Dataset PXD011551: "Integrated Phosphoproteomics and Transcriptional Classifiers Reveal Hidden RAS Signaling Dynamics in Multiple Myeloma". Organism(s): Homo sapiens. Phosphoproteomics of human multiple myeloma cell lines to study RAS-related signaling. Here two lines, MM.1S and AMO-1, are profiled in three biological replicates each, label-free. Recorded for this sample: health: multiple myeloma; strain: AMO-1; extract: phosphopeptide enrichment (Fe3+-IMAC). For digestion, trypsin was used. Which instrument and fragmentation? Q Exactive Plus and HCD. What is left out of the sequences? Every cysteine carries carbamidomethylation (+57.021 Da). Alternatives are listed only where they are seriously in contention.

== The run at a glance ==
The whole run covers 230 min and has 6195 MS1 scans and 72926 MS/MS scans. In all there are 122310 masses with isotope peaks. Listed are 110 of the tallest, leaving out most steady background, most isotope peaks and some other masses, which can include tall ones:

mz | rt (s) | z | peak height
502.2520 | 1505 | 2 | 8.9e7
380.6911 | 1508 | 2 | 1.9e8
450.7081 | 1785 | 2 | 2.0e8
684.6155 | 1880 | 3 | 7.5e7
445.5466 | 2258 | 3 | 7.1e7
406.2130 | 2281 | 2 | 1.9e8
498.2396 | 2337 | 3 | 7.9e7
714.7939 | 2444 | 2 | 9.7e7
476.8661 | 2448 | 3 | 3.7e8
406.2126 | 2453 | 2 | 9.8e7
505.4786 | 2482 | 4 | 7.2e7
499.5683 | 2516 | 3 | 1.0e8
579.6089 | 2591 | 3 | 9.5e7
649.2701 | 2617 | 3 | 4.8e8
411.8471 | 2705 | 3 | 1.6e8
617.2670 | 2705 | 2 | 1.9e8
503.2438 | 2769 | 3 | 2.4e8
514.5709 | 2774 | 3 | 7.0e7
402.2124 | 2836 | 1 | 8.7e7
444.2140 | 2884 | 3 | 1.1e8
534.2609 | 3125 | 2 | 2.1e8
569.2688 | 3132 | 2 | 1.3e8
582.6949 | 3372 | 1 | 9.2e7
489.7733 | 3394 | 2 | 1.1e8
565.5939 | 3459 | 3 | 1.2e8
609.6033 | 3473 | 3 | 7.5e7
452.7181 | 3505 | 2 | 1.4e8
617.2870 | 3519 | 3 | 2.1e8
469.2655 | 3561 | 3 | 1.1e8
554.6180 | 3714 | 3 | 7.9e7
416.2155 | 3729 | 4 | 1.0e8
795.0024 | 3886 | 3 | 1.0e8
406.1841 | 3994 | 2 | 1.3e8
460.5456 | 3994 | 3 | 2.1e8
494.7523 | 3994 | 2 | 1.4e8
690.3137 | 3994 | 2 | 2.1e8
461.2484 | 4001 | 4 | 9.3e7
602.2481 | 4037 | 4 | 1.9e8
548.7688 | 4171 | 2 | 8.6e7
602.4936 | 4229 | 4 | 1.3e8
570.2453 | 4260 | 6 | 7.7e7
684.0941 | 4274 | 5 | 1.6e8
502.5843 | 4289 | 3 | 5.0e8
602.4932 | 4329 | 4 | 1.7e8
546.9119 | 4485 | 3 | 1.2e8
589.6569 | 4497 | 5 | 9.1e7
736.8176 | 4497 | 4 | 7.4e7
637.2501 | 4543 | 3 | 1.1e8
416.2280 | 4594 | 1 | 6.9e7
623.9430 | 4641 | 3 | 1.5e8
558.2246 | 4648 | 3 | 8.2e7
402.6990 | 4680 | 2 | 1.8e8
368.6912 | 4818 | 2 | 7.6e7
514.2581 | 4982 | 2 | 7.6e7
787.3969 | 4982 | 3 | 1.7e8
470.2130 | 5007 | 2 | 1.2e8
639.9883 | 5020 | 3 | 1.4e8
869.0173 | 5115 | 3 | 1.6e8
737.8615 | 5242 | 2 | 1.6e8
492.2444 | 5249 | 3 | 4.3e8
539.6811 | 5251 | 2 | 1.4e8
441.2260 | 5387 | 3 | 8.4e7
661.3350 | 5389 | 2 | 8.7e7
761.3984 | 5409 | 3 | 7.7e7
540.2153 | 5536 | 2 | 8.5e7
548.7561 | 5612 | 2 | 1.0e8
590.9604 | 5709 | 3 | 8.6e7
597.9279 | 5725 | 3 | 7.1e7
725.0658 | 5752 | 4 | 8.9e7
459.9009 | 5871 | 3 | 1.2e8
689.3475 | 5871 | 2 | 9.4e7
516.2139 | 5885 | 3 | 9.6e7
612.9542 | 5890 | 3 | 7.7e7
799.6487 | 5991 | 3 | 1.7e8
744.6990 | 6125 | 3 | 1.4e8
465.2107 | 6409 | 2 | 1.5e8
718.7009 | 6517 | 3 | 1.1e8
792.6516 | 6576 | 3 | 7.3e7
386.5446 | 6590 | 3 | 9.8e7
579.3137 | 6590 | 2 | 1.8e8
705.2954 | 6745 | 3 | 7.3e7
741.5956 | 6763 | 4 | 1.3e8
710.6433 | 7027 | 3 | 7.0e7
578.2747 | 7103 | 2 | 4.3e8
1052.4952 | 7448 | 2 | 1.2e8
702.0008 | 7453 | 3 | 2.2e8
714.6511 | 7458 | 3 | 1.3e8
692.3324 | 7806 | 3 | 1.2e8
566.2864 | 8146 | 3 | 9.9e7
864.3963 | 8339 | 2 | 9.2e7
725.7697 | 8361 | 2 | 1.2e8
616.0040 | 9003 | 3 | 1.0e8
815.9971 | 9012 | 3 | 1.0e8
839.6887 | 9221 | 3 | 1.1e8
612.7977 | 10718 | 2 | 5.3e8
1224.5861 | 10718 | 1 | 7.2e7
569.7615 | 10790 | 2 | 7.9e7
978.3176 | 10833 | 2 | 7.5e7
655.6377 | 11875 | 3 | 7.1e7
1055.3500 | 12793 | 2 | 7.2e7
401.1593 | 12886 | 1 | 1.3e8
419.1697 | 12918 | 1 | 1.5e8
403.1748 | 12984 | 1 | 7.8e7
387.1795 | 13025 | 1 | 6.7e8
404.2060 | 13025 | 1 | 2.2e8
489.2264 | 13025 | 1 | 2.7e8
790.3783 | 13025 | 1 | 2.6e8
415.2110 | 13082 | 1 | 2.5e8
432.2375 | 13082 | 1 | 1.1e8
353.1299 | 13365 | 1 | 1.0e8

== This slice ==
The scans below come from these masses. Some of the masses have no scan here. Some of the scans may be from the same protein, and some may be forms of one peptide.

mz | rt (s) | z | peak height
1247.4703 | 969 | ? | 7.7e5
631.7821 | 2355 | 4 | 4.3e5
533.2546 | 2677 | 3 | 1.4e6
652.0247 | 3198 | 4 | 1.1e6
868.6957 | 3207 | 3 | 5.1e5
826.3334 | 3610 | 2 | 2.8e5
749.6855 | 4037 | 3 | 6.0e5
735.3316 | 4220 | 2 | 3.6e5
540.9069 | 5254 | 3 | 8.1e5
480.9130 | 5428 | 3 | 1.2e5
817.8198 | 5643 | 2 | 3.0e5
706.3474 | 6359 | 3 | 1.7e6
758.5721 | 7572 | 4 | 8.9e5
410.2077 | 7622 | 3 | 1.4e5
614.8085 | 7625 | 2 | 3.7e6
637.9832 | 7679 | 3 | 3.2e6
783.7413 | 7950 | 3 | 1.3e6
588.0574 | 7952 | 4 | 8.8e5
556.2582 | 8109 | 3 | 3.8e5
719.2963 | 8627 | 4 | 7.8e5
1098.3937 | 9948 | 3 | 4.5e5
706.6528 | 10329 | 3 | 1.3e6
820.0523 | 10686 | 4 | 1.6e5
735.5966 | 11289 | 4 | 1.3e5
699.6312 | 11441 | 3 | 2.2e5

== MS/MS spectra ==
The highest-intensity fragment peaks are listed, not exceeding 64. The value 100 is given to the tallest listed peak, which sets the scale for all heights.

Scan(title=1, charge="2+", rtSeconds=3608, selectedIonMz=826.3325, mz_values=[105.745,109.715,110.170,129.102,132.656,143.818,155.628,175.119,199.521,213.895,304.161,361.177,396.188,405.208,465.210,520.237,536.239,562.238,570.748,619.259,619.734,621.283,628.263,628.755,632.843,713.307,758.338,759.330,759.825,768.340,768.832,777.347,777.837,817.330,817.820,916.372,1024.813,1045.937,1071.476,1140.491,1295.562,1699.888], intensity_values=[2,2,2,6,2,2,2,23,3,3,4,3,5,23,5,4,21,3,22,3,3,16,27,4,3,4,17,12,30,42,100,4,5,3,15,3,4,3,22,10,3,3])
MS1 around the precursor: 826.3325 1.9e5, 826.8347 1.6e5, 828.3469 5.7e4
Marked peaks:
| m/z | ion |
|---|---|
| 175.12 | y1 |
| 304.16 | y2 |
| 405.21 | y3 |
| 520.24 | y4 |
| 621.28 | y5 |
| 758.34 | y6 |
| 1071.48 | y9 |
| 536.24 | y9++ |
| 619.73 | y10++ |
| 1140.49 | y10-H3PO4 |
| 570.75 | y10-H3PO4++ |
| 628.26 | y11-H3PO4++ |
| 713.31 | y13-H3PO4++ |
| 396.19 | b4-H2O |
| 777.35 | parent-H3PO4++ |
| 817.33 | parent-H2O++ |
| 817.82 | parent-NH3++ |
Putative peptide: QGLDS[+79.9663]PSEHTDTER
Probability correct: 0.99
From: POU domain, class 2, transcription factor 2 (POU2F2, P09086)

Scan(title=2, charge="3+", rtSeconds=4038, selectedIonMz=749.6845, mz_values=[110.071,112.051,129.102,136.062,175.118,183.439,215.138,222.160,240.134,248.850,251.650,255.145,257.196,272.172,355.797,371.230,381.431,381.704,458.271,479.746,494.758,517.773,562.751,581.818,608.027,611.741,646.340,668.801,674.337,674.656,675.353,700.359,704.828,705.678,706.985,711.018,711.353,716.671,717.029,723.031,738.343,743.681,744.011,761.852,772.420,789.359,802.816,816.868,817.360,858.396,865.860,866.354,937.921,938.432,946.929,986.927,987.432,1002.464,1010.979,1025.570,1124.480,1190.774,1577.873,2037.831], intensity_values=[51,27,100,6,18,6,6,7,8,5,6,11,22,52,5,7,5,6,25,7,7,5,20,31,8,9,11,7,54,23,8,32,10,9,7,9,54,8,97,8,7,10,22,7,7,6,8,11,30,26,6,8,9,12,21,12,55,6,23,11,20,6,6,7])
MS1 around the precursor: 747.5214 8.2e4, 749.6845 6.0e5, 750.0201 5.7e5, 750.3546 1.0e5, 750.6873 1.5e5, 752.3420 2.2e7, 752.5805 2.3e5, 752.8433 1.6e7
Marked peaks:
| m/z | ion |
|---|---|
| 175.12 | y1 |
| 272.17 | y2 |
| 458.27 | y4 |
| 674.34 | y6 |
| 611.74 | y10++ |
| 706.99 | y18+++ |
| 257.20 | b2 |
| 129.10 | b2++ |
| 1025.57 | b9 |
| 581.82 | b10++ |
| 646.34 | b11++ |
| 255.15 | y2-NH3 |
| 858.40 | y8-H3PO4 |
| 987.43 | y9-H3PO4 |
| 1124.48 | y10-H3PO4 |
| 562.75 | y10-H3PO4++ |
| 704.83 | y13-H3PO4++ |
| 761.85 | y14-H3PO4++ |
| 865.86 | y15-H2O++ |
| 866.35 | y15-NH3++ |
| 946.93 | y17-H3PO4++ |
| 986.93 | y17-H2O++ |
| 1010.98 | y18-H3PO4++ |
| 717.03 | parent-H3PO4+++ |
| 743.68 | parent-H2O+++ |
| 744.01 | parent-NH3+++ |
| 371.23 | internal-KEI |
| 110.07 | immonium H |
Putative peptide: KKEIQNGNLHES[+79.9663]DSESVPR
Probability correct: 0.99
From: Kinectin (KTN1, Q86UP2)

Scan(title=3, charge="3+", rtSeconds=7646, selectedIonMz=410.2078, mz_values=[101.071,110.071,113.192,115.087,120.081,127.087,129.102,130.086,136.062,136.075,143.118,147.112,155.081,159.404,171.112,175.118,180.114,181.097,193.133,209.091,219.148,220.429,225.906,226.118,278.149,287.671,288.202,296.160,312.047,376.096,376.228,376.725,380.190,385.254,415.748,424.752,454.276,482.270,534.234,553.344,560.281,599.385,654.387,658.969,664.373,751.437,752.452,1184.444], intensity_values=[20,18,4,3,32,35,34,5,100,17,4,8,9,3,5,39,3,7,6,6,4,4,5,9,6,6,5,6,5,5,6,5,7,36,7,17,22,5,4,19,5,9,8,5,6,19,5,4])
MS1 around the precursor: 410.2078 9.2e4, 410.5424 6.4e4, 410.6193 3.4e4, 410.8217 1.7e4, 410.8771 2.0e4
Marked peaks:
| m/z | ion |
|---|---|
| 175.12 | y1 |
| 288.20 | y2 |
| 385.25 | y3 |
| 193.13 | y3++ |
| 155.08 | b2 |
| 380.19 | b4 |
| 454.28 | y4-H3PO4 |
| 553.34 | y5-H3PO4 |
| 654.39 | y6-H3PO4 |
| 751.44 | y7-H3PO4 |
| 376.23 | y7-H3PO4++ |
| 424.75 | y8-H3PO4++ |
| 560.28 | b6-H2O |
| 127.09 | a2 |
| 278.15 | internal-PPT-H2O |
| 296.16 | internal-PPT |
| 101.07 | immonium Q |
Putative peptide: GPQPPTVS[+79.9663]PIR
Probability correct: 0.99
From: 28S rRNA (cytosine(4447)-C(5))-methyltransferase (NOP2, P46087)

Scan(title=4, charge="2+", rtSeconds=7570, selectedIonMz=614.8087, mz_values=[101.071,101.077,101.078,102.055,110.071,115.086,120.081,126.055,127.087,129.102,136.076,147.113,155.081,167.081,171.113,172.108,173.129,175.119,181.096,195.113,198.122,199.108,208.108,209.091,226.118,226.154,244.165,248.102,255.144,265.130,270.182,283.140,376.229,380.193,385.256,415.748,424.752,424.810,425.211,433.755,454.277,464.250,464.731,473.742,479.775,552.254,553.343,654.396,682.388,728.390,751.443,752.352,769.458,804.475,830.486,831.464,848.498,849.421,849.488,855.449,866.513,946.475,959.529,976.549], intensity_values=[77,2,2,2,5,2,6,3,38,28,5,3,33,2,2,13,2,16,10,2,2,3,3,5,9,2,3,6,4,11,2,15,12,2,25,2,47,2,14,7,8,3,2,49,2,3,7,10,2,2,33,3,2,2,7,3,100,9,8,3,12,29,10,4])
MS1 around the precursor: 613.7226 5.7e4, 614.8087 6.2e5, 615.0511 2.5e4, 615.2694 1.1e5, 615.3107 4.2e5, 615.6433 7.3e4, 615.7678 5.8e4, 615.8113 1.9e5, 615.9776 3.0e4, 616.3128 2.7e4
Same neutral mass as scan 3, in a different charge state. The peaks in common include that scan's b2, b4, y1 and y3.
Marked peaks:
| m/z | ion |
|---|---|
| 175.12 | y1 |
| 385.26 | y3 |
| 552.25 | y4 |
| 849.42 | y7 |
| 425.21 | y7++ |
| 946.48 | y8 |
| 473.74 | y8++ |
| 155.08 | b2 |
| 283.14 | b3 |
| 380.19 | b4 |
| 454.28 | y4-H3PO4 |
| 553.34 | y5-H3PO4 |
| 654.40 | y6-H3PO4 |
| 751.44 | y7-H3PO4 |
| 376.23 | y7-H3PO4++ |
| 848.50 | y8-H3PO4 |
| 424.75 | y8-H3PO4++ |
| 464.73 | y8-H2O++ |
| 976.55 | y9-H3PO4 |
| 265.13 | b3-H2O |
| 127.09 | a2 |
| 255.14 | a3 |
| 171.11 | internal-PT-CO |
| 181.10 | internal-PT-H2O |
| 195.11 | internal-PP |
| 198.12 | internal-PQ-CO |
| 199.11 | internal-PT |
| 226.12 | internal-PQ |
| 101.07 | immonium Q |
Putative peptide: GPQPPTVS[+79.9663]PIR
Probability correct: 0.99
From: 28S rRNA (cytosine(4447)-C(5))-methyltransferase (NOP2, P46087)

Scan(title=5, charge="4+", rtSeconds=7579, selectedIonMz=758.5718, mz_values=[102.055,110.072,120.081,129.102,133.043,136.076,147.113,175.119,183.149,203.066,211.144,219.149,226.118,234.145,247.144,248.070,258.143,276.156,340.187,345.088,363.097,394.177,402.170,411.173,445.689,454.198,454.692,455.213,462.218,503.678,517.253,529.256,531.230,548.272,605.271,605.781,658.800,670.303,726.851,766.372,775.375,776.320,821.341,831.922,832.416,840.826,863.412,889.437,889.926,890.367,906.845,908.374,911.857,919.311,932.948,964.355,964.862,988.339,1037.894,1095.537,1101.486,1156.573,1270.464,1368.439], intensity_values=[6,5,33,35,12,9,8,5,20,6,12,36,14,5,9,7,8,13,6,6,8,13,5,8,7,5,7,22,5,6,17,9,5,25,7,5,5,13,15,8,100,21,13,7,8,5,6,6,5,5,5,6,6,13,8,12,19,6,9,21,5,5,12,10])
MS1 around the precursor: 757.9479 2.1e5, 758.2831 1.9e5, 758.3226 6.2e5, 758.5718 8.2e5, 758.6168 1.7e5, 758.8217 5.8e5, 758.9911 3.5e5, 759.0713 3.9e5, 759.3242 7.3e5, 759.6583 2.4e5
Marked peaks:
| m/z | ion |
|---|---|
| 147.11 | y1 |
| 234.15 | y2 |
| 394.18 | y3 |
| 531.23 | y4 |
| 1095.54 | y9 |
| 548.27 | y9++ |
| 605.78 | y10++ |
| 670.30 | y11++ |
| 726.85 | y12++ |
| 775.38 | y13++ |
| 517.25 | y13+++ |
| 831.92 | y14++ |
| 889.44 | y15++ |
| 932.95 | y16++ |
| 919.31 | b7 |
| 503.68 | b8++ |
| 1368.44 | b11 |
| 129.10 | y1-H2O |
| 766.37 | y13-H2O++ |
| 605.27 | b5-H3PO4 |
| 821.34 | b7-H3PO4 |
| 411.17 | b7-H3PO4++ |
| 908.37 | b8-H3PO4 |
| 988.34 | b8-H2O |
| 454.69 | b8-H3PO4++ |
| 1270.46 | b11-H3PO4 |
| 183.15 | internal-IP-CO |
| 203.07 | internal-DS |
| 211.14 | internal-IP |
| 248.07 | internal-SC |
| 340.19 | internal-PLE |
| 345.09 | internal-DSC-H2O |
| 363.10 | internal-DSC |
| 455.21 | internal-PLED |
| 102.06 | immonium E |
| 110.07 | immonium H |
| 133.04 | immonium C(cam) |
| 136.08 | immonium Y |
| 832.42 | y14++ isotope |
Putative peptide: RTYS[+79.9663]DTDSCSDIPLEDPDRPVHCSK as its M+1 isotope
Probability correct: 0.60
Alternatives: RT[+79.9663]YSDTDSCSDIPLEDPDRPVHCSK as its M+1 isotope, 0.30; RTYSDT[+79.9663]DSCSDIPLEDPDRPVHCSK as its M+1 isotope, 0.05
Same sequence; the site is what is uncertain.
From: Pleckstrin homology domain-containing family A member 3 (PLEKHA3, Q9HB20)

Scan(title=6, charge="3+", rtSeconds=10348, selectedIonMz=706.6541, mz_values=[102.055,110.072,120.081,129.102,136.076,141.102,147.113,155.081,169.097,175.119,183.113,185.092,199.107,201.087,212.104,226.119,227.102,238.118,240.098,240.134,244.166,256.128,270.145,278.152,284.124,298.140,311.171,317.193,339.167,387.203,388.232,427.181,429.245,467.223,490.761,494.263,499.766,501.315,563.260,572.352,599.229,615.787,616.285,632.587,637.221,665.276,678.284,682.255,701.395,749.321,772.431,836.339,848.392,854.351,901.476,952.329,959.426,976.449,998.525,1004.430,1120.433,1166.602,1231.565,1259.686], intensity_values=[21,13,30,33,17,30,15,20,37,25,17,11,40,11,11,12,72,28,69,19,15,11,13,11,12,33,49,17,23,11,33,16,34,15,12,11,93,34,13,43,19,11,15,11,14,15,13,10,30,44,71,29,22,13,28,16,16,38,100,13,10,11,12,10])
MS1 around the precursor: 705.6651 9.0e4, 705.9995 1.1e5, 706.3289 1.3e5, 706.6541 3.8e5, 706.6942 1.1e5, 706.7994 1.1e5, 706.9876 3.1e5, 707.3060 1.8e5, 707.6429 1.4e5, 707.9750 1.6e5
Marked peaks:
| m/z | ion |
|---|---|
| 175.12 | y1 |
| 317.19 | y3 |
| 388.23 | y4 |
| 501.32 | y5 |
| 572.35 | y6 |
| 701.40 | y7 |
| 772.43 | y8 |
| 901.48 | y9 |
| 998.53 | y10 |
| 499.77 | y10++ |
| 637.22 | b6 |
| 952.33 | b9 |
| 490.76 | y10-H2O++ |
| 155.08 | b2-H2O |
| 256.13 | b3-H3PO4 |
| 854.35 | b9-H3PO4 |
| 284.12 | internal-PAD |
| 298.14 | internal-EPA |
| 427.18 | internal-EEPA |
| 599.23 | internal-PADGEE |
| 102.06 | immonium E |
Putative peptide: ATT[+79.9663]PADGEEPAPEAEALAAAR
Probability correct: 0.60
Alternatives: AT[+79.9663]TPADGEEPAPEAEALAAAR, 0.40
Same sequence; the site is what is uncertain.
From: EKC/KEOPS complex subunit TP53RK (TP53RK, Q96S44)

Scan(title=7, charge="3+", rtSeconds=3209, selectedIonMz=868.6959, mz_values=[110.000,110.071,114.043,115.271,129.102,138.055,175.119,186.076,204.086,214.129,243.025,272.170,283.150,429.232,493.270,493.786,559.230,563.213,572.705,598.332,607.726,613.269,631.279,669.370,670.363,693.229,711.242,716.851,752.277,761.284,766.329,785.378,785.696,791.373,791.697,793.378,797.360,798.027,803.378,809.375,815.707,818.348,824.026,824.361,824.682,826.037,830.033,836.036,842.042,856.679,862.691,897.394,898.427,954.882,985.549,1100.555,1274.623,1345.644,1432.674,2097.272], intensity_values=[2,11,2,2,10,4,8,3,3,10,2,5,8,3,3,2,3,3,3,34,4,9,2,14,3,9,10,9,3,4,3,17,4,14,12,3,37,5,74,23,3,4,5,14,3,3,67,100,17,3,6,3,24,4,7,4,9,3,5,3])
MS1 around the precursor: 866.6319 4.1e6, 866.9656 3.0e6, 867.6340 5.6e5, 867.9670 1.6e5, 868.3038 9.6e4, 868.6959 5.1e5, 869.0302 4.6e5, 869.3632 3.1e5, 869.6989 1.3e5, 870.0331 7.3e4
Marked peaks:
| m/z | ion |
|---|---|
| 175.12 | y1 |
| 272.17 | y2 |
| 598.33 | y5 |
| 669.37 | y6 |
| 985.55 | y9 |
| 493.27 | y9++ |
| 1100.56 | y10 |
| 1274.62 | y12 |
| 1345.64 | y13 |
| 1432.67 | y14 |
| 716.85 | y14++ |
| 785.38 | y15++ |
| 898.43 | y17++ |
| 214.13 | b2 |
| 283.15 | b3-H3PO4 |
| 711.24 | b7-H3PO4 |
| 761.28 | b15-H3PO4++ |
| 954.88 | b19-H3PO4++ |
| 836.04 | parent-H3PO4+++ |
| 862.69 | parent-H2O+++ |
| 110.07 | immonium H |
Putative peptide: RGS[+79.9663]SSSS[+79.9663]PEHSASSDSTKAPQTPR
Probability correct: 0.40
Alternatives: RGSS[+79.9663]SSS[+79.9663]PEHSASSDSTKAPQTPR, 0.10; RGS[+79.9663]S[+79.9663]SSSPEHSASSDSTKAPQTPR, 0.10; RGS[+79.9663]SS[+79.9663]SSPEHSASSDSTKAPQTPR, 0.10
Same sequence; the site is what is uncertain.
From: Ubiquitin carboxyl-terminal hydrolase 36 (USP36, Q9P275), if the peptide is right

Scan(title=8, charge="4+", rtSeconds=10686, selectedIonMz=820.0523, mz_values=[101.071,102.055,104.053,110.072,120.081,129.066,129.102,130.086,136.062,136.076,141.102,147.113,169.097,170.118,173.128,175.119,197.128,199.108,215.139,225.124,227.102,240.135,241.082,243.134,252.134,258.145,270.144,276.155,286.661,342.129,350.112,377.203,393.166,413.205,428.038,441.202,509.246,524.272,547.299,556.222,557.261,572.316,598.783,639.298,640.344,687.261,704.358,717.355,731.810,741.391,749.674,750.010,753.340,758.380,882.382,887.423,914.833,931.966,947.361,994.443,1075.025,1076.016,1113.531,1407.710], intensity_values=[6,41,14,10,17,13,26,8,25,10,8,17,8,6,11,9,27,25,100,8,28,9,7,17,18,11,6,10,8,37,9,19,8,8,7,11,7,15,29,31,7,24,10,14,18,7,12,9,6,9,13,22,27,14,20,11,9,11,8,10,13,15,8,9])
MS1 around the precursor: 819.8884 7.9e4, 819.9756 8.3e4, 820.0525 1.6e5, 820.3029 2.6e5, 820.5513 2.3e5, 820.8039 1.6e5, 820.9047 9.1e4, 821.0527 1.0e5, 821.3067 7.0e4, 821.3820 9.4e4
Marked peaks:
| m/z | ion |
|---|---|
| 147.11 | y1 |
| 276.16 | y2 |
| 377.20 | y3 |
| 524.27 | y4 |
| 639.30 | y5 |
| 753.34 | y6 |
| 882.38 | y7 |
| 243.13 | b2 |
| 129.10 | y1-H2O |
| 130.09 | y1-NH3 |
| 258.15 | y2-H2O |
| 225.12 | b2-H2O |
| 102.06 | a1 |
| 215.14 | a2 |
| 342.13 | internal-PED |
| 556.22 | internal-PEDVD |
| 687.26 | internal-PEDVDM |
| 104.05 | immonium M |
| 120.08 | immonium F |
Putative peptide: EIPEDVDMEEEKES[+79.9663]EDS[+79.9663]DEENDFTEK
Probability correct: 0.90
From: WD repeat-containing protein 75 (WDR75, Q8IWA0)

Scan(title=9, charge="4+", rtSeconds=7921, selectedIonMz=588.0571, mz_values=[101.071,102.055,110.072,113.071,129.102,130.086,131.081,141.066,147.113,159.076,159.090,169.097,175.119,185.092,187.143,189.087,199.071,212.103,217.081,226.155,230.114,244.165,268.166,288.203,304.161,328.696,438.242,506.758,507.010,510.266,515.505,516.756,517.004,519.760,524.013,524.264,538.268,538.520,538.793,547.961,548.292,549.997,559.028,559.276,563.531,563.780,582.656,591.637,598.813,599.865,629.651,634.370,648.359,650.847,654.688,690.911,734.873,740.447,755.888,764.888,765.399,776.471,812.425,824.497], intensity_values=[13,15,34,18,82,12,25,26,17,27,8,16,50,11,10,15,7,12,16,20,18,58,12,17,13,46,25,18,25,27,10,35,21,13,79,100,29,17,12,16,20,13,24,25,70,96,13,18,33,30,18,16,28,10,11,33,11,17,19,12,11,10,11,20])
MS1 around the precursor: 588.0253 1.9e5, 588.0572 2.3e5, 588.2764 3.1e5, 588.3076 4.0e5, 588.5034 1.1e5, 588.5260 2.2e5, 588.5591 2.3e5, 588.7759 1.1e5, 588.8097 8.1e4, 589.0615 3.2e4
Marked peaks:
| m/z | ion |
|---|---|
| 147.11 | y1 |
| 244.17 | y2 |
| 599.87 | y11++ |
| 582.66 | y16+++ |
| 159.08 | b2 |
| 129.10 | y1-H2O |
| 130.09 | y1-NH3 |
| 226.16 | y2-H2O |
| 634.37 | y12-H3PO4++ |
| 690.91 | y13-H3PO4++ |
| 740.45 | y14-H3PO4++ |
| 824.50 | y16-H3PO4++ |
| 141.07 | b2-H2O |
| 131.08 | a2 |
| 101.07 | immonium Q |
Putative peptide: GTDTQTPAVLS[+79.9663]PSKTQATLKPK
Probability correct: 0.85
From: 28S rRNA (cytosine(4447)-C(5))-methyltransferase (NOP2, P46087)

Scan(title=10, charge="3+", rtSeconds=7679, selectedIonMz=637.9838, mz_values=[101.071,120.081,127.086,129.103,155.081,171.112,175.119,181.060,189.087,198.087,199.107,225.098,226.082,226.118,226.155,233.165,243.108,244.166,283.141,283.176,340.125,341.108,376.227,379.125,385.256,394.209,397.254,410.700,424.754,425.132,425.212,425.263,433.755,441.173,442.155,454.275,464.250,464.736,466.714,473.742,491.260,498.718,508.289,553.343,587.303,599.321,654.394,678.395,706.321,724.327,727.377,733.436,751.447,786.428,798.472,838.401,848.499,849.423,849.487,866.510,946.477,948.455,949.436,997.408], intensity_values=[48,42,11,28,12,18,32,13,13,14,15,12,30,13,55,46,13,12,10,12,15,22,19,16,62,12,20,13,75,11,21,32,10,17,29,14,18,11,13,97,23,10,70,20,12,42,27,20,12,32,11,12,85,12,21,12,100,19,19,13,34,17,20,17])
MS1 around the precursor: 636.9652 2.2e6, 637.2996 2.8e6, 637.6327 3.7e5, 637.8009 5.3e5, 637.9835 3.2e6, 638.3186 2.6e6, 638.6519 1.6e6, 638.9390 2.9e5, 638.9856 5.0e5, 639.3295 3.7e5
Compared with scan 4, the neutral mass is about 683.33 Da heavier. Recurring here: that scan's y1, y3, y7, y7++, y8 and y8++. Moved by the same mass: scan 4's b2 to 838.40 (b8 here).
Marked peaks:
| m/z | ion |
|---|---|
| 175.12 | y1 |
| 385.26 | y3 |
| 849.42 | y7 |
| 425.21 | y7++ |
| 946.48 | y8 |
| 473.74 | y8++ |
| 727.38 | y13++ |
| 243.11 | b2 |
| 838.40 | b8 |
| 454.28 | y4-H3PO4 |
| 553.34 | y5-H3PO4 |
| 654.39 | y6-H3PO4 |
| 751.45 | y7-H3PO4 |
| 376.23 | y7-H3PO4++ |
| 848.50 | y8-H3PO4 |
| 424.75 | y8-H3PO4++ |
| 464.74 | y8-H2O++ |
| 678.40 | y13-H3PO4++ |
| 786.43 | y15-H3PO4++ |
| 225.10 | b2-H2O |
| 226.08 | b2-NH3 |
| 340.13 | b3-H2O |
| 341.11 | b3-NH3 |
| 441.17 | b4-H2O |
| 442.16 | b4-NH3 |
| 724.33 | b7-NH3 |
| 410.70 | b8-H2O++ |
| 948.46 | b9-H2O |
| 949.44 | b9-NH3 |
| 101.07 | a1 |
| 127.09 | internal-GP-CO |
| 155.08 | internal-GP |
| 171.11 | internal-TP-CO |
| 199.11 | internal-TP |
| 226.12 | internal-PQ |
| 226.16 | internal-PK |
| 283.14 | internal-GPQ |
| 283.18 | internal-PKG |
| 508.29 | internal-PKGPQ |
Putative peptide: QNDTPKGPQPPTVS[+79.9663]PIR
Probability correct: 0.99
From: 28S rRNA (cytosine(4447)-C(5))-methyltransferase (NOP2, P46087)

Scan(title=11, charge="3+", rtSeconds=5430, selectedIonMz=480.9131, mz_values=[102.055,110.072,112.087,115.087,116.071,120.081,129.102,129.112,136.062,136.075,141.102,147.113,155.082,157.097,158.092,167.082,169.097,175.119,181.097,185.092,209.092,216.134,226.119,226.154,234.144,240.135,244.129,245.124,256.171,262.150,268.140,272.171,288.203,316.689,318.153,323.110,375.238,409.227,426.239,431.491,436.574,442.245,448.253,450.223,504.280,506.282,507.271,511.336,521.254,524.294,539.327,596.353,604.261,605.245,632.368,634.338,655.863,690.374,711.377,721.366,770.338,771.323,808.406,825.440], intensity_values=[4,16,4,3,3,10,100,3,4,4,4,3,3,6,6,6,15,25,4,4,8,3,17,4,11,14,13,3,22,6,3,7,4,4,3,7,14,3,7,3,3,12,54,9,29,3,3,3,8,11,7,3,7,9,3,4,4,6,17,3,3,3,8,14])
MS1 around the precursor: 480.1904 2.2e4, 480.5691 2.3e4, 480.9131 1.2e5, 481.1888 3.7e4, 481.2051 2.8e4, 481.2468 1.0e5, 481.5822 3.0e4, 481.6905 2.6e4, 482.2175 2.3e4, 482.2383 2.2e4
Marked peaks:
| m/z | ion |
|---|---|
| 175.12 | y1 |
| 262.15 | y2 |
| 375.24 | y3 |
| 504.28 | y4 |
| 632.37 | y5 |
| 316.69 | y5++ |
| 158.09 | y1-NH3 |
| 245.12 | y2-NH3 |
| 244.13 | y4-NH3++ |
| 426.24 | b4-H3PO4 |
| 539.33 | b5-H3PO4 |
| 596.35 | b6-H3PO4 |
| 711.38 | b7-H3PO4 |
| 129.11 | a1 |
| 448.25 | parent-H3PO4+++ |
| 102.06 | immonium E |
| 112.09 | immonium R-NH3 |
Putative peptide: RSLS[+79.9663]LGDKEISR
Probability correct: 0.70
Alternatives: RS[+79.9663]LSLGDKEISR, 0.30
Same sequence; the site is what is uncertain.
From: Synergin gamma (SYNRG, Q9UMZ2)

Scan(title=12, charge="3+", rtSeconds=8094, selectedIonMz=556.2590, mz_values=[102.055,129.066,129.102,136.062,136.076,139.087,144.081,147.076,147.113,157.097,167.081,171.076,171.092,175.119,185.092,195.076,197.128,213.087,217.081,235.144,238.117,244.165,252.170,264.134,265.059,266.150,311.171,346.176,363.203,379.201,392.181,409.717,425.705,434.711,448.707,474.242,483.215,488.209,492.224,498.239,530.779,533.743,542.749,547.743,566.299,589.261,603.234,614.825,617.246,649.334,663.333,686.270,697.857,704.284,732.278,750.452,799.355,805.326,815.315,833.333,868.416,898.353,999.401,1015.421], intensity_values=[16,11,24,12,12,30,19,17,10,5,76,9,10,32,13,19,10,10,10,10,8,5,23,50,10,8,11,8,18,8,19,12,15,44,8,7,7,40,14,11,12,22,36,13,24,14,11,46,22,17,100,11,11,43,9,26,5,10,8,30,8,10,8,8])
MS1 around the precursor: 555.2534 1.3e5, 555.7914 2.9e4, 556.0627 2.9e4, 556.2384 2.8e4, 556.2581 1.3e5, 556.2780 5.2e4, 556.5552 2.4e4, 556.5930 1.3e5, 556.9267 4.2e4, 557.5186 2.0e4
Marked peaks:
| m/z | ion |
|---|---|
| 175.12 | y1 |
| 409.72 | y6++ |
| 474.24 | y7++ |
| 530.78 | y8++ |
| 566.30 | y9++ |
| 614.83 | y10++ |
| 498.24 | y12+++ |
| 649.33 | y11-H3PO4++ |
| 697.86 | y12-H3PO4++ |
| 147.08 | a2 |
| 102.06 | immonium E |
Putative peptide: SSPS[+79.9663]PALEQPFRDR
Probability correct: 0.85
From: Synergin gamma (SYNRG, Q9UMZ2)

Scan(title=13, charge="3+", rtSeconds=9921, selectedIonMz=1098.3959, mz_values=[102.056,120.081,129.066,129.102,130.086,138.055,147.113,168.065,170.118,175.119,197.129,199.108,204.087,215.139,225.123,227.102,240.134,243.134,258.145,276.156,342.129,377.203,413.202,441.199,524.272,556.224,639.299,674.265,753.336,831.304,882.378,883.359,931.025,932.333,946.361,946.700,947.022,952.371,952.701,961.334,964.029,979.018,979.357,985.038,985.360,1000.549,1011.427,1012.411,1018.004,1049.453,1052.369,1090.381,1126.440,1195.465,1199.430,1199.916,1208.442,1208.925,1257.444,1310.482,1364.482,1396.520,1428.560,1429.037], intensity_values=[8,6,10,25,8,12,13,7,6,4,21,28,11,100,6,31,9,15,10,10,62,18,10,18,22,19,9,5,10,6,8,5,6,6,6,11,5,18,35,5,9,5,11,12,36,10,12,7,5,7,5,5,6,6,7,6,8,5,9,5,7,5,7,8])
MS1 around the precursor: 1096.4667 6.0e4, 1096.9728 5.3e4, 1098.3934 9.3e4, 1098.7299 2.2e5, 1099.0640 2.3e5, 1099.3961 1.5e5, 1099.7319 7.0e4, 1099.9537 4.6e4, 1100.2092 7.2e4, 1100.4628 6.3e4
Compared with scan 8, the neutral mass is about 15.99 Da heavier. The peaks in common include that scan's b2, y1, y2, y3, y4, y5, y6 and y7.
Marked peaks:
| m/z | ion |
|---|---|
| 147.11 | y1 |
| 276.16 | y2 |
| 377.20 | y3 |
| 524.27 | y4 |
| 639.30 | y5 |
| 753.34 | y6 |
| 882.38 | y7 |
| 1011.43 | y8 |
| 243.13 | b2 |
| 129.10 | y1-H2O |
| 130.09 | y1-NH3 |
| 258.15 | y2-H2O |
| 1195.47 | y10-H3PO4 |
| 1199.43 | y19-H3PO4++ |
| 225.12 | b2-H2O |
| 102.06 | a1 |
| 215.14 | a2 |
| 342.13 | internal-PED |
| 441.20 | internal-PEDV |
| 556.22 | internal-PEDVD |
| 120.08 | immonium F |
Putative peptide: EIPEDVDM[+15.9949]EEEKES[+79.9663]EDS[+79.9663]DEENDFTEK
Probability correct: 0.99
From: WD repeat-containing protein 75 (WDR75, Q8IWA0)

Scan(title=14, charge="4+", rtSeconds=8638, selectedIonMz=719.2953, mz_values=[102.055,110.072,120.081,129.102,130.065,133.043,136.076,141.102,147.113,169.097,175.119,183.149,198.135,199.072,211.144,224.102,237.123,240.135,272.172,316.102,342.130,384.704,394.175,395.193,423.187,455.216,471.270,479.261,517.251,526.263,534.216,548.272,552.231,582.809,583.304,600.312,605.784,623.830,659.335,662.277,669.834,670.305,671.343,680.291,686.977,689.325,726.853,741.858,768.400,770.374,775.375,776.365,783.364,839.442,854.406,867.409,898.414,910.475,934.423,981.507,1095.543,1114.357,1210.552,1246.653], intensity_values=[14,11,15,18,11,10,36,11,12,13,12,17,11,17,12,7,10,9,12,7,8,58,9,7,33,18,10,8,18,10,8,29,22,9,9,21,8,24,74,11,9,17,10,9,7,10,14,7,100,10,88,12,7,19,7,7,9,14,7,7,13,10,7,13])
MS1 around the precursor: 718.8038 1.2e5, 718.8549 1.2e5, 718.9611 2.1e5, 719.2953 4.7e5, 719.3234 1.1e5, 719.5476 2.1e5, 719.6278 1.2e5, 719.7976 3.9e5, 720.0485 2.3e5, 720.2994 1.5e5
Marked peaks:
| m/z | ion |
|---|---|
| 147.11 | y1 |
| 394.18 | y3 |
| 1095.54 | y9 |
| 548.27 | y9++ |
| 1210.55 | y10 |
| 605.78 | y10++ |
| 670.31 | y11++ |
| 726.85 | y12++ |
| 775.38 | y13++ |
| 517.25 | y13+++ |
| 129.10 | y1-H2O |
| 1114.36 | b10-H3PO4 |
| 342.13 | internal-EDP |
| 455.22 | internal-PLED |
| 102.06 | immonium E |
| 110.07 | immonium H |
| 133.04 | immonium C(cam) |
| 136.08 | immonium Y |
Putative peptide: T[+79.9663]YSDTDSCSDIPLEDPDRPVHCSK
Probability correct: 0.20
Alternatives: TYSDTDS[+79.9663]CSDIPLEDPDRPVHCSK, 0.20; TYS[+79.9663]DTDSCSDIPLEDPDRPVHCSK, 0.20; TYSDTDSCS[+79.9663]DIPLEDPDRPVHCSK, 0.15
Same sequence; the site is what is uncertain.
From: Pleckstrin homology domain-containing family A member 3 (PLEKHA3, Q9HB20), if the peptide is right

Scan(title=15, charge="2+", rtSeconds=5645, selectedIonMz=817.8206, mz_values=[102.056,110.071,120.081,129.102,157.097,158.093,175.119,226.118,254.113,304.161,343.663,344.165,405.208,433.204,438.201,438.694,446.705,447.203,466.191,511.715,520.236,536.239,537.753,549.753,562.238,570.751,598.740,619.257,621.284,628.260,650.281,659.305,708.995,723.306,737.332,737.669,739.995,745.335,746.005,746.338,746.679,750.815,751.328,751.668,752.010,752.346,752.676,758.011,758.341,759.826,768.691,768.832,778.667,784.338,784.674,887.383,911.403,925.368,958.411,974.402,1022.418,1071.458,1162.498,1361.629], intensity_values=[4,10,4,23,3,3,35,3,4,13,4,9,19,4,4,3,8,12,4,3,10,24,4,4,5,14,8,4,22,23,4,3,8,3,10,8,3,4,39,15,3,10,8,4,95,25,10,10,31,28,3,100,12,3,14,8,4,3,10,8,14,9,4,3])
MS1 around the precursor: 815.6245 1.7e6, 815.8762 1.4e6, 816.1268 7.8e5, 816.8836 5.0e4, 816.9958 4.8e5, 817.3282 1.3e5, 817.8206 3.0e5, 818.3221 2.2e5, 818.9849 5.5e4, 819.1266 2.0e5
Compared with scan 1, this peptide measures about 17.02 Da lighter. Shared peaks include scan 1's y1, y2, y3, y4, y5, y6, y9 and y9++.
Marked peaks:
| m/z | ion |
|---|---|
| 175.12 | y1 |
| 304.16 | y2 |
| 405.21 | y3 |
| 520.24 | y4 |
| 621.28 | y5 |
| 758.34 | y6 |
| 887.38 | y7 |
| 974.40 | y8 |
| 1071.46 | y9 |
| 536.24 | y9++ |
| 158.09 | y1-NH3 |
| 570.75 | y10-H3PO4++ |
| 628.26 | y11-H3PO4++ |
| 466.19 | b5-H3PO4 |
| 650.28 | b7-H3PO4 |
| 768.83 | parent-H3PO4++ |
| 102.06 | immonium E |
| 110.07 | immonium H |
Putative peptide: [-17.0265]-QGLDS[+79.9663]PSEHTDTER
Probability correct: 0.99
From: POU domain, class 2, transcription factor 2 (POU2F2, P09086)

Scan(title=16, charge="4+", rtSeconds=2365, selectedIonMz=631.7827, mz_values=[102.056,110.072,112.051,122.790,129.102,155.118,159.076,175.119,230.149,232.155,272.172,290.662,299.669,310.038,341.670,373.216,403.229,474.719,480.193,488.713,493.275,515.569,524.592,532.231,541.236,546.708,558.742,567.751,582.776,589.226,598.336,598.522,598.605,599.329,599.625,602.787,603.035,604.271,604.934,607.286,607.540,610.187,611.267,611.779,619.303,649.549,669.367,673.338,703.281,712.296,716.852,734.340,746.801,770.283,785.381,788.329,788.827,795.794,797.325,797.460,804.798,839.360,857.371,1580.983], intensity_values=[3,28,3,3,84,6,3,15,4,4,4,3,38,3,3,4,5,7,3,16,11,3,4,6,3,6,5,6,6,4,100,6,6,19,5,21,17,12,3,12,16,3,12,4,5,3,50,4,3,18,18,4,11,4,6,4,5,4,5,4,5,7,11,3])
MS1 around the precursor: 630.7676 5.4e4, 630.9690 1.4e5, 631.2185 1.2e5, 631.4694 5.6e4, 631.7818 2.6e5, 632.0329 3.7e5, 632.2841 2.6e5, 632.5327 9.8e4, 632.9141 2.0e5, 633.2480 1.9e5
Marked peaks:
| m/z | ion |
|---|---|
| 175.12 | y1 |
| 272.17 | y2 |
| 373.22 | y3 |
| 598.34 | y5 |
| 299.67 | y5++ |
| 669.37 | y6 |
| 797.46 | y7 |
| 493.28 | y9++ |
| 673.34 | y13++ |
| 716.85 | y14++ |
| 785.38 | y15++ |
| 546.71 | b10++ |
| 770.28 | b15++ |
| 290.66 | y5-H2O++ |
| 857.37 | b9-H3PO4 |
| 541.24 | b11-H3PO4++ |
| 804.80 | b16-H2O++ |
| 607.29 | parent-H3PO4++++ |
| 159.08 | internal-SA |
| 230.15 | internal-TK |
| 102.06 | immonium E |
| 110.07 | immonium H |
| 607.54 | parent-H3PO4++++ isotope |
Putative peptide: RGSSSSS[+79.9663]PEHSASSDSTKAPQTPR
Probability correct: 0.50
Alternatives: RGS[+79.9663]SSSSPEHSASSDSTKAPQTPR, 0.10; RGSSS[+79.9663]SSPEHSASSDSTKAPQTPR, 0.10; RGSS[+79.9663]SSSPEHSASSDSTKAPQTPR, 0.10
Same sequence; the site is what is uncertain.
From: Ubiquitin carboxyl-terminal hydrolase 36 (USP36, Q9P275), if the peptide is right

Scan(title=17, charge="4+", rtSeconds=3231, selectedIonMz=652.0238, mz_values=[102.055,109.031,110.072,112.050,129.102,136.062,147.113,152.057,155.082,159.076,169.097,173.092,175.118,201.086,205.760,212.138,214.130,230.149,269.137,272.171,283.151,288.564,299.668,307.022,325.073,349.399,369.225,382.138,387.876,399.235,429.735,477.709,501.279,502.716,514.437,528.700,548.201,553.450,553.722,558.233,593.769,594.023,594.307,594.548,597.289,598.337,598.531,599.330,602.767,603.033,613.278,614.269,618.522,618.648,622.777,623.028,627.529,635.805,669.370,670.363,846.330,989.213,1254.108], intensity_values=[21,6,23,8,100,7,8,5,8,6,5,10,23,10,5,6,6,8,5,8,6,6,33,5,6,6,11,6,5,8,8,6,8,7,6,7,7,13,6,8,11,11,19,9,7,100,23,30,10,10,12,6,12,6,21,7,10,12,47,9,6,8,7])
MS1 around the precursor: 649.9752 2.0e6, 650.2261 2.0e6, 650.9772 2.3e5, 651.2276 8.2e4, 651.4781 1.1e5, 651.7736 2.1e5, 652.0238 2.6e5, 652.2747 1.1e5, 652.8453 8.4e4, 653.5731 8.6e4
Marked peaks:
| m/z | ion |
|---|---|
| 175.12 | y1 |
| 272.17 | y2 |
| 501.28 | y4 |
| 598.34 | y5 |
| 299.67 | y5++ |
| 669.37 | y6 |
| 399.24 | y7++ |
| 594.31 | y11++ |
| 214.13 | b2 |
| 283.15 | b3-H3PO4 |
| 102.06 | immonium E |
| 110.07 | immonium H |
Putative peptide: RGS[+79.9663]SSSS[+79.9663]PEHSASSDSTKAPQTPR as its M+1 isotope
Probability correct: 0.20
Alternatives: RGSSSSS[+79.9663]PEHS[+79.9663]ASSDSTKAPQTPR as its M+1 isotope, 0.10; RGSSSS[+79.9663]S[+79.9663]PEHSASSDSTKAPQTPR as its M+1 isotope, 0.05; RGS[+79.9663]SSSSPEHS[+79.9663]ASSDSTKAPQTPR as its M+1 isotope, 0.05
Same sequence; the site is what is uncertain.
From: Ubiquitin carboxyl-terminal hydrolase 36 (USP36, Q9P275), if the peptide is right

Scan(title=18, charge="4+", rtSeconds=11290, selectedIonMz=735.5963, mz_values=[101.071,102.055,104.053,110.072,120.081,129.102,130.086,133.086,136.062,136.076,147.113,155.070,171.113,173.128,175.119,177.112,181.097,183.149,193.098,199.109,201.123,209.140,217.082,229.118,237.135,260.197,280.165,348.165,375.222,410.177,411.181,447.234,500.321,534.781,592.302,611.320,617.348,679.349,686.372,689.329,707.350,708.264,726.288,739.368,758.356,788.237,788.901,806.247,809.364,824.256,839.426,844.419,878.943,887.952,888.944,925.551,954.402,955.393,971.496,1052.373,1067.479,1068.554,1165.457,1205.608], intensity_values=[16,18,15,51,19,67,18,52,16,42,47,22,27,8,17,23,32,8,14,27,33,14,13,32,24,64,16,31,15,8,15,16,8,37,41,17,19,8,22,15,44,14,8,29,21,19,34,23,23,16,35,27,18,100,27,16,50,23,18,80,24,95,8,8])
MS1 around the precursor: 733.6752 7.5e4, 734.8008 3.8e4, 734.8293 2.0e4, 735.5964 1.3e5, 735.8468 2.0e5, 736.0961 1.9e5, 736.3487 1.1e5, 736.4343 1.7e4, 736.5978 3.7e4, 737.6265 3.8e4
Marked peaks:
| m/z | ion |
|---|---|
| 147.11 | y1 |
| 260.20 | y2 |
| 375.22 | y3 |
| 617.35 | y5 |
| 971.50 | y9 |
| 1068.55 | y10 |
| 534.78 | y10++ |
| 1205.61 | y11 |
| 739.37 | y14++ |
| 788.90 | y15++ |
| 839.43 | y16++ |
| 887.95 | y17++ |
| 592.30 | y17+++ |
| 237.14 | b2 |
| 824.26 | b7 |
| 1052.37 | b9 |
| 1165.46 | b10 |
| 129.10 | y1-H2O |
| 130.09 | y1-NH3 |
| 878.94 | y17-H2O++ |
| 726.29 | b7-H3PO4 |
| 806.25 | b7-H2O |
| 954.40 | b9-H3PO4 |
| 1067.48 | b10-H3PO4 |
| 209.14 | a2 |
| 171.11 | internal-PT-CO |
| 173.13 | internal-SL-CO |
| 181.10 | internal-PT-H2O |
| 199.11 | internal-PT |
| 201.12 | internal-SL |
| 229.12 | internal-LD |
| 410.18 | internal-SGQH |
| 101.07 | immonium Q |
| 102.06 | immonium E |
| 104.05 | immonium M |
| 110.07 | immonium H |
Putative peptide: HVMS[+79.9663]DSSLDLPTVSGQHPPAADIEDLK
Probability correct: 0.75
Alternatives: HVMSDS[+79.9663]SLDLPTVSGQHPPAADIEDLK, 0.15; HVMSDSS[+79.9663]LDLPTVSGQHPPAADIEDLK, 0.05
Same sequence; the site is what is uncertain.
From: Synergin gamma (SYNRG, Q9UMZ2)

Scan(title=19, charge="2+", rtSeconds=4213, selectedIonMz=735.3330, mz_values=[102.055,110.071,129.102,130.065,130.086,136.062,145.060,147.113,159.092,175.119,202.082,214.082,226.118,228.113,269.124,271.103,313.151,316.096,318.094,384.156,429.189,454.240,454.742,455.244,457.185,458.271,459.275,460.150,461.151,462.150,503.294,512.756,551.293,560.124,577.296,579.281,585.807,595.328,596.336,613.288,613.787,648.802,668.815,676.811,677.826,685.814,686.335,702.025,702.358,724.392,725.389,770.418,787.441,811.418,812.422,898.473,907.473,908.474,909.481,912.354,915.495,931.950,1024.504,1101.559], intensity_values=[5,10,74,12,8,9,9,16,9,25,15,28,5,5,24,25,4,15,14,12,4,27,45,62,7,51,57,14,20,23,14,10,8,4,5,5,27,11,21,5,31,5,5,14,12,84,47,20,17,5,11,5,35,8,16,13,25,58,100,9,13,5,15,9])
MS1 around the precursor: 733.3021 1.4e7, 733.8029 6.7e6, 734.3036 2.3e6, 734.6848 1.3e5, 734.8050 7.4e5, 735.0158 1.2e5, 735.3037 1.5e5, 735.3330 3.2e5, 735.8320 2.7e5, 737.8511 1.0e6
Marked peaks:
| m/z | ion |
|---|---|
| 147.11 | y1 |
| 503.29 | y5 |
| 787.44 | y8 |
| 915.50 | y9 |
| 551.29 | y10++ |
| 202.08 | b2 |
| 129.10 | y1-H2O |
| 130.09 | y1-NH3 |
| 770.42 | y8-NH3 |
| 898.47 | y9-NH3 |
| 585.81 | y11-H3PO4++ |
| 271.10 | b3-H3PO4 |
| 457.19 | b4-H3PO4 |
| 613.29 | b12-H3PO4++ |
| 686.34 | parent-H3PO4++ |
| 159.09 | immonium W |
Putative peptide: SNS[+79.9663]WQGNLGGNKK
Probability correct: 0.98
From: Disintegrin and metalloproteinase domain-containing protein 22 (ADAM22, Q9P0K1)

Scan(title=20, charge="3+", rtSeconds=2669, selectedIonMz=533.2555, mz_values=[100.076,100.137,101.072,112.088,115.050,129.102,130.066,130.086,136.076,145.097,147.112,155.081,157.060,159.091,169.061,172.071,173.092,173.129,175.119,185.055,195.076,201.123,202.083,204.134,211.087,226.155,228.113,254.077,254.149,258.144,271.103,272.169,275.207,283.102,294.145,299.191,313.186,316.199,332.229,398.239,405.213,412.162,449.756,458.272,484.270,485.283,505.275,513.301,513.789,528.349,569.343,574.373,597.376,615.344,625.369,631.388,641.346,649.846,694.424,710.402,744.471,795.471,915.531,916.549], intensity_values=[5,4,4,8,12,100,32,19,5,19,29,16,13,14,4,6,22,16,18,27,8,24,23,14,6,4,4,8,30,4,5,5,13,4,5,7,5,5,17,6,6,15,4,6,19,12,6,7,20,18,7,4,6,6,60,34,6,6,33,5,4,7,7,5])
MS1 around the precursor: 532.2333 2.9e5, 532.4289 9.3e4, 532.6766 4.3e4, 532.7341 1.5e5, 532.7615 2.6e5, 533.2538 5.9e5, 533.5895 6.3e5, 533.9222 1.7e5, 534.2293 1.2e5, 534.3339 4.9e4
Against scan 19, this peptide measures about 128.09 Da heavier. Shared peaks include that scan's b2 and y1. Shifted by that mass, divided by the ion's charge: scan 19's y5 to 631.39 (y6 here), y8 to 915.53 (y9 here), y10++ to 615.34 (y11++ here).
Marked peaks:
| m/z | ion |
|---|---|
| 147.11 | y1 |
| 275.21 | y2 |
| 574.37 | y5 |
| 631.39 | y6 |
| 316.20 | y6++ |
| 744.47 | y7 |
| 915.53 | y9 |
| 458.27 | y9++ |
| 615.34 | y11++ |
| 202.08 | b2 |
| 129.10 | y1-H2O |
| 130.09 | y1-NH3 |
| 449.76 | y9-NH3++ |
| 513.79 | y10-NH3++ |
| 649.85 | y12-H3PO4++ |
| 185.06 | b2-NH3 |
| 271.10 | b3-H3PO4 |
| 101.07 | immonium Q |
| 159.09 | immonium W |
Putative peptide: SNS[+79.9663]WQGNLGGNKKK
Probability correct: 0.99
From: Disintegrin and metalloproteinase domain-containing protein 22 (ADAM22, Q9P0K1)

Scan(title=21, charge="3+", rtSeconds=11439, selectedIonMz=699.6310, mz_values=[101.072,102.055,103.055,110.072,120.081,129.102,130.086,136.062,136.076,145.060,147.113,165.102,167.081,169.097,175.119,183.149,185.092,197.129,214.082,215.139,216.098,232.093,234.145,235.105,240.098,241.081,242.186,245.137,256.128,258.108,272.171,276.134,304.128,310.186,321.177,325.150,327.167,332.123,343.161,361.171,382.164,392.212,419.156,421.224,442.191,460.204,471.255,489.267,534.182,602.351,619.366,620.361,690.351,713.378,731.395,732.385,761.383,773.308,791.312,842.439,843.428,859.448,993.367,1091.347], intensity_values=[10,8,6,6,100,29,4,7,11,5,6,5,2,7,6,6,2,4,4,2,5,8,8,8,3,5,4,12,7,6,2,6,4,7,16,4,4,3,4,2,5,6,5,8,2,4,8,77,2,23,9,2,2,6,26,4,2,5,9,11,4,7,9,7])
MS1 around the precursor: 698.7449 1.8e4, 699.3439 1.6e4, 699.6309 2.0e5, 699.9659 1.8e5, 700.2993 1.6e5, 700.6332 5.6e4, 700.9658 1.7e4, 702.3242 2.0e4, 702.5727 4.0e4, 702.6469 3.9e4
Marked peaks:
| m/z | ion |
|---|---|
| 147.11 | y1 |
| 234.15 | y2 |
| 321.18 | y3 |
| 392.21 | y4 |
| 489.27 | y5 |
| 245.14 | y5++ |
| 602.35 | y6 |
| 731.40 | y7 |
| 859.45 | y8 |
| 145.06 | b2 |
| 232.09 | b3 |
| 460.20 | b5 |
| 1091.35 | b10 |
| 129.10 | y1-H2O |
| 130.09 | y1-NH3 |
| 471.26 | y5-H2O |
| 713.38 | y7-H2O |
| 421.22 | y8-H2O++ |
| 214.08 | b3-H2O |
| 327.17 | b4-H2O |
| 442.19 | b5-H2O |
| 791.31 | b8-H3PO4 |
| 169.10 | internal-PA |
| 240.10 | internal-QE-H2O |
| 256.13 | internal-PAS |
| 258.11 | internal-QE |
| 276.13 | internal-FQ |
| 343.16 | internal-PASS |
| 101.07 | immonium Q |
| 102.06 | immonium E |
| 120.08 | immonium F |
Putative peptide: SGSLDDS[+79.9663]FSDFQELPASSK
Probability correct: 0.60
Alternatives: SGSLDDSFS[+79.9663]DFQELPASSK, 0.35
Same sequence; the site is what is uncertain.
From: Synergin gamma (SYNRG, Q9UMZ2)

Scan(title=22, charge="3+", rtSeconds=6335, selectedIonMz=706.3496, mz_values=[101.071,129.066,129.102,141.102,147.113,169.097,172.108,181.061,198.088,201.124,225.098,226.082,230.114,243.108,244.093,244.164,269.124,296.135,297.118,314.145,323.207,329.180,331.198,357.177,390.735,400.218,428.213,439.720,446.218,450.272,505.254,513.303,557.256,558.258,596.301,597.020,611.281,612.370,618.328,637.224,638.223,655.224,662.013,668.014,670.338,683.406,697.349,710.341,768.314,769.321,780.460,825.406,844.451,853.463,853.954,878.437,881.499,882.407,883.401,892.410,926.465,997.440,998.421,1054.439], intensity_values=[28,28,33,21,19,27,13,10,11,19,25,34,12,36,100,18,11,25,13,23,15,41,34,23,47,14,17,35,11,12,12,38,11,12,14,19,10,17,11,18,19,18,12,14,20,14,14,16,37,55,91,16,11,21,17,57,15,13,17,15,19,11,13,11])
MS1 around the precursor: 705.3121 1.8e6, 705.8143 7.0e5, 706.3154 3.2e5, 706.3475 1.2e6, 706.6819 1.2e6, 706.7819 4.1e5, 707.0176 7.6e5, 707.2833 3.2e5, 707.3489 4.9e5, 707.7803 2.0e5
Marked peaks:
| m/z | ion |
|---|---|
| 147.11 | y1 |
| 331.20 | y3 |
| 611.28 | y5 |
| 710.34 | y6 |
| 878.44 | y8 |
| 439.72 | y8++ |
| 243.11 | b2 |
| 314.15 | b3 |
| 129.10 | y1-H2O |
| 400.22 | y4-H3PO4 |
| 513.30 | y5-H3PO4 |
| 612.37 | y6-H3PO4 |
| 683.41 | y7-H3PO4 |
| 780.46 | y8-H3PO4 |
| 390.74 | y8-H3PO4++ |
| 881.50 | y9-H3PO4 |
| 853.46 | y17-H3PO4++ |
| 225.10 | b2-H2O |
| 226.08 | b2-NH3 |
| 296.14 | b3-H2O |
| 297.12 | b3-NH3 |
| 618.33 | b6-H2O |
| 892.41 | b9-NH3 |
| 446.22 | b9-H2O++ |
| 101.07 | a1 |
| 141.10 | internal-AP-CO |
| 169.10 | internal-AP |
| 230.11 | internal-TQ |
| 323.21 | internal-PPK |
| 428.21 | internal-TQTP |
| 596.30 | internal-PPKGTD |
Putative peptide: QNAPPKGTDTQTPAVLS[+79.9663]PSK
Probability correct: 0.98
From: 28S rRNA (cytosine(4447)-C(5))-methyltransferase (NOP2, P46087)

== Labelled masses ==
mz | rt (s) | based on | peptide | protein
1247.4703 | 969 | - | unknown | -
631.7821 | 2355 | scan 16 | RGSSSSS[+79.9663]PEHSASSDSTKAPQTPR (uncertain) | USP36, if the peptide is right
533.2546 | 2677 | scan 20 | SNS[+79.9663]WQGNLGGNKKK | ADAM22
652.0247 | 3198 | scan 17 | RGS[+79.9663]SSSS[+79.9663]PEHSASSDSTKAPQTPR as its M+1 isotope (only a guess) | USP36, if the peptide is right
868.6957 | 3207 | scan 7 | RGS[+79.9663]SSSS[+79.9663]PEHSASSDSTKAPQTPR (only a guess) | USP36, if the peptide is right
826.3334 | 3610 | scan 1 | QGLDS[+79.9663]PSEHTDTER | POU2F2
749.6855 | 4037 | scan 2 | KKEIQNGNLHES[+79.9663]DSESVPR | KTN1
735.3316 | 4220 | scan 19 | SNS[+79.9663]WQGNLGGNKK | ADAM22
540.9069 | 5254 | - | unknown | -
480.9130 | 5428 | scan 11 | RSLS[+79.9663]LGDKEISR (site uncertain) | SYNRG
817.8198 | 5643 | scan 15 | [-17.0265]-QGLDS[+79.9663]PSEHTDTER | POU2F2
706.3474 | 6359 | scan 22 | QNAPPKGTDTQTPAVLS[+79.9663]PSK | NOP2
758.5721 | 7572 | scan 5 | RTYS[+79.9663]DTDSCSDIPLEDPDRPVHCSK as its M+1 isotope (site uncertain) | PLEKHA3
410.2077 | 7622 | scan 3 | GPQPPTVS[+79.9663]PIR | NOP2
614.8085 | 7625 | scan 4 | GPQPPTVS[+79.9663]PIR | NOP2
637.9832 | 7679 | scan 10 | QNDTPKGPQPPTVS[+79.9663]PIR | NOP2
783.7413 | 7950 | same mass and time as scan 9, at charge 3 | GTDTQTPAVLS[+79.9663]PSKTQATLKPK | NOP2
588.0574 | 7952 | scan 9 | GTDTQTPAVLS[+79.9663]PSKTQATLKPK | NOP2
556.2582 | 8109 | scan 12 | SSPS[+79.9663]PALEQPFRDR | SYNRG
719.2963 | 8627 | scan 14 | T[+79.9663]YSDTDSCSDIPLEDPDRPVHCSK (only a guess) | PLEKHA3, if the peptide is right
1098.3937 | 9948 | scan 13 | EIPEDVDM[+15.9949]EEEKES[+79.9663]EDS[+79.9663]DEENDFTEK | WDR75
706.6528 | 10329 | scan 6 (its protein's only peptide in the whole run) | ATT[+79.9663]PADGEEPAPEAEALAAAR (site uncertain) | TP53RK (rests on one peptide)
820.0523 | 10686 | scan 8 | EIPEDVDMEEEKES[+79.9663]EDS[+79.9663]DEENDFTEK | WDR75
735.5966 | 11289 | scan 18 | HVMS[+79.9663]DSSLDLPTVSGQHPPAADIEDLK (site uncertain) | SYNRG
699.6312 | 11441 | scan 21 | SGSLDDS[+79.9663]FSDFQELPASSK (site uncertain) | SYNRG

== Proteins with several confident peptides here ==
- Scans 3, 4, 9, 10 and 22: 4 peptides of 28S rRNA (cytosine(4447)-C(5))-methyltransferase (NOP2, P46087). These scans cover residues 716-743 and 773-789 of its 812 residues.
- Scans 11, 12, 18 and 21: 4 peptides of Synergin gamma (SYNRG, Q9UMZ2). These scans cover residues 467-485, 849-875 and 1072-1097 of its 1314 residues.
- Scans 19 and 20: 2 peptides of Disintegrin and metalloproteinase domain-containing protein 22 (ADAM22, Q9P0K1). These scans cover residues 832-845 of its 906 residues.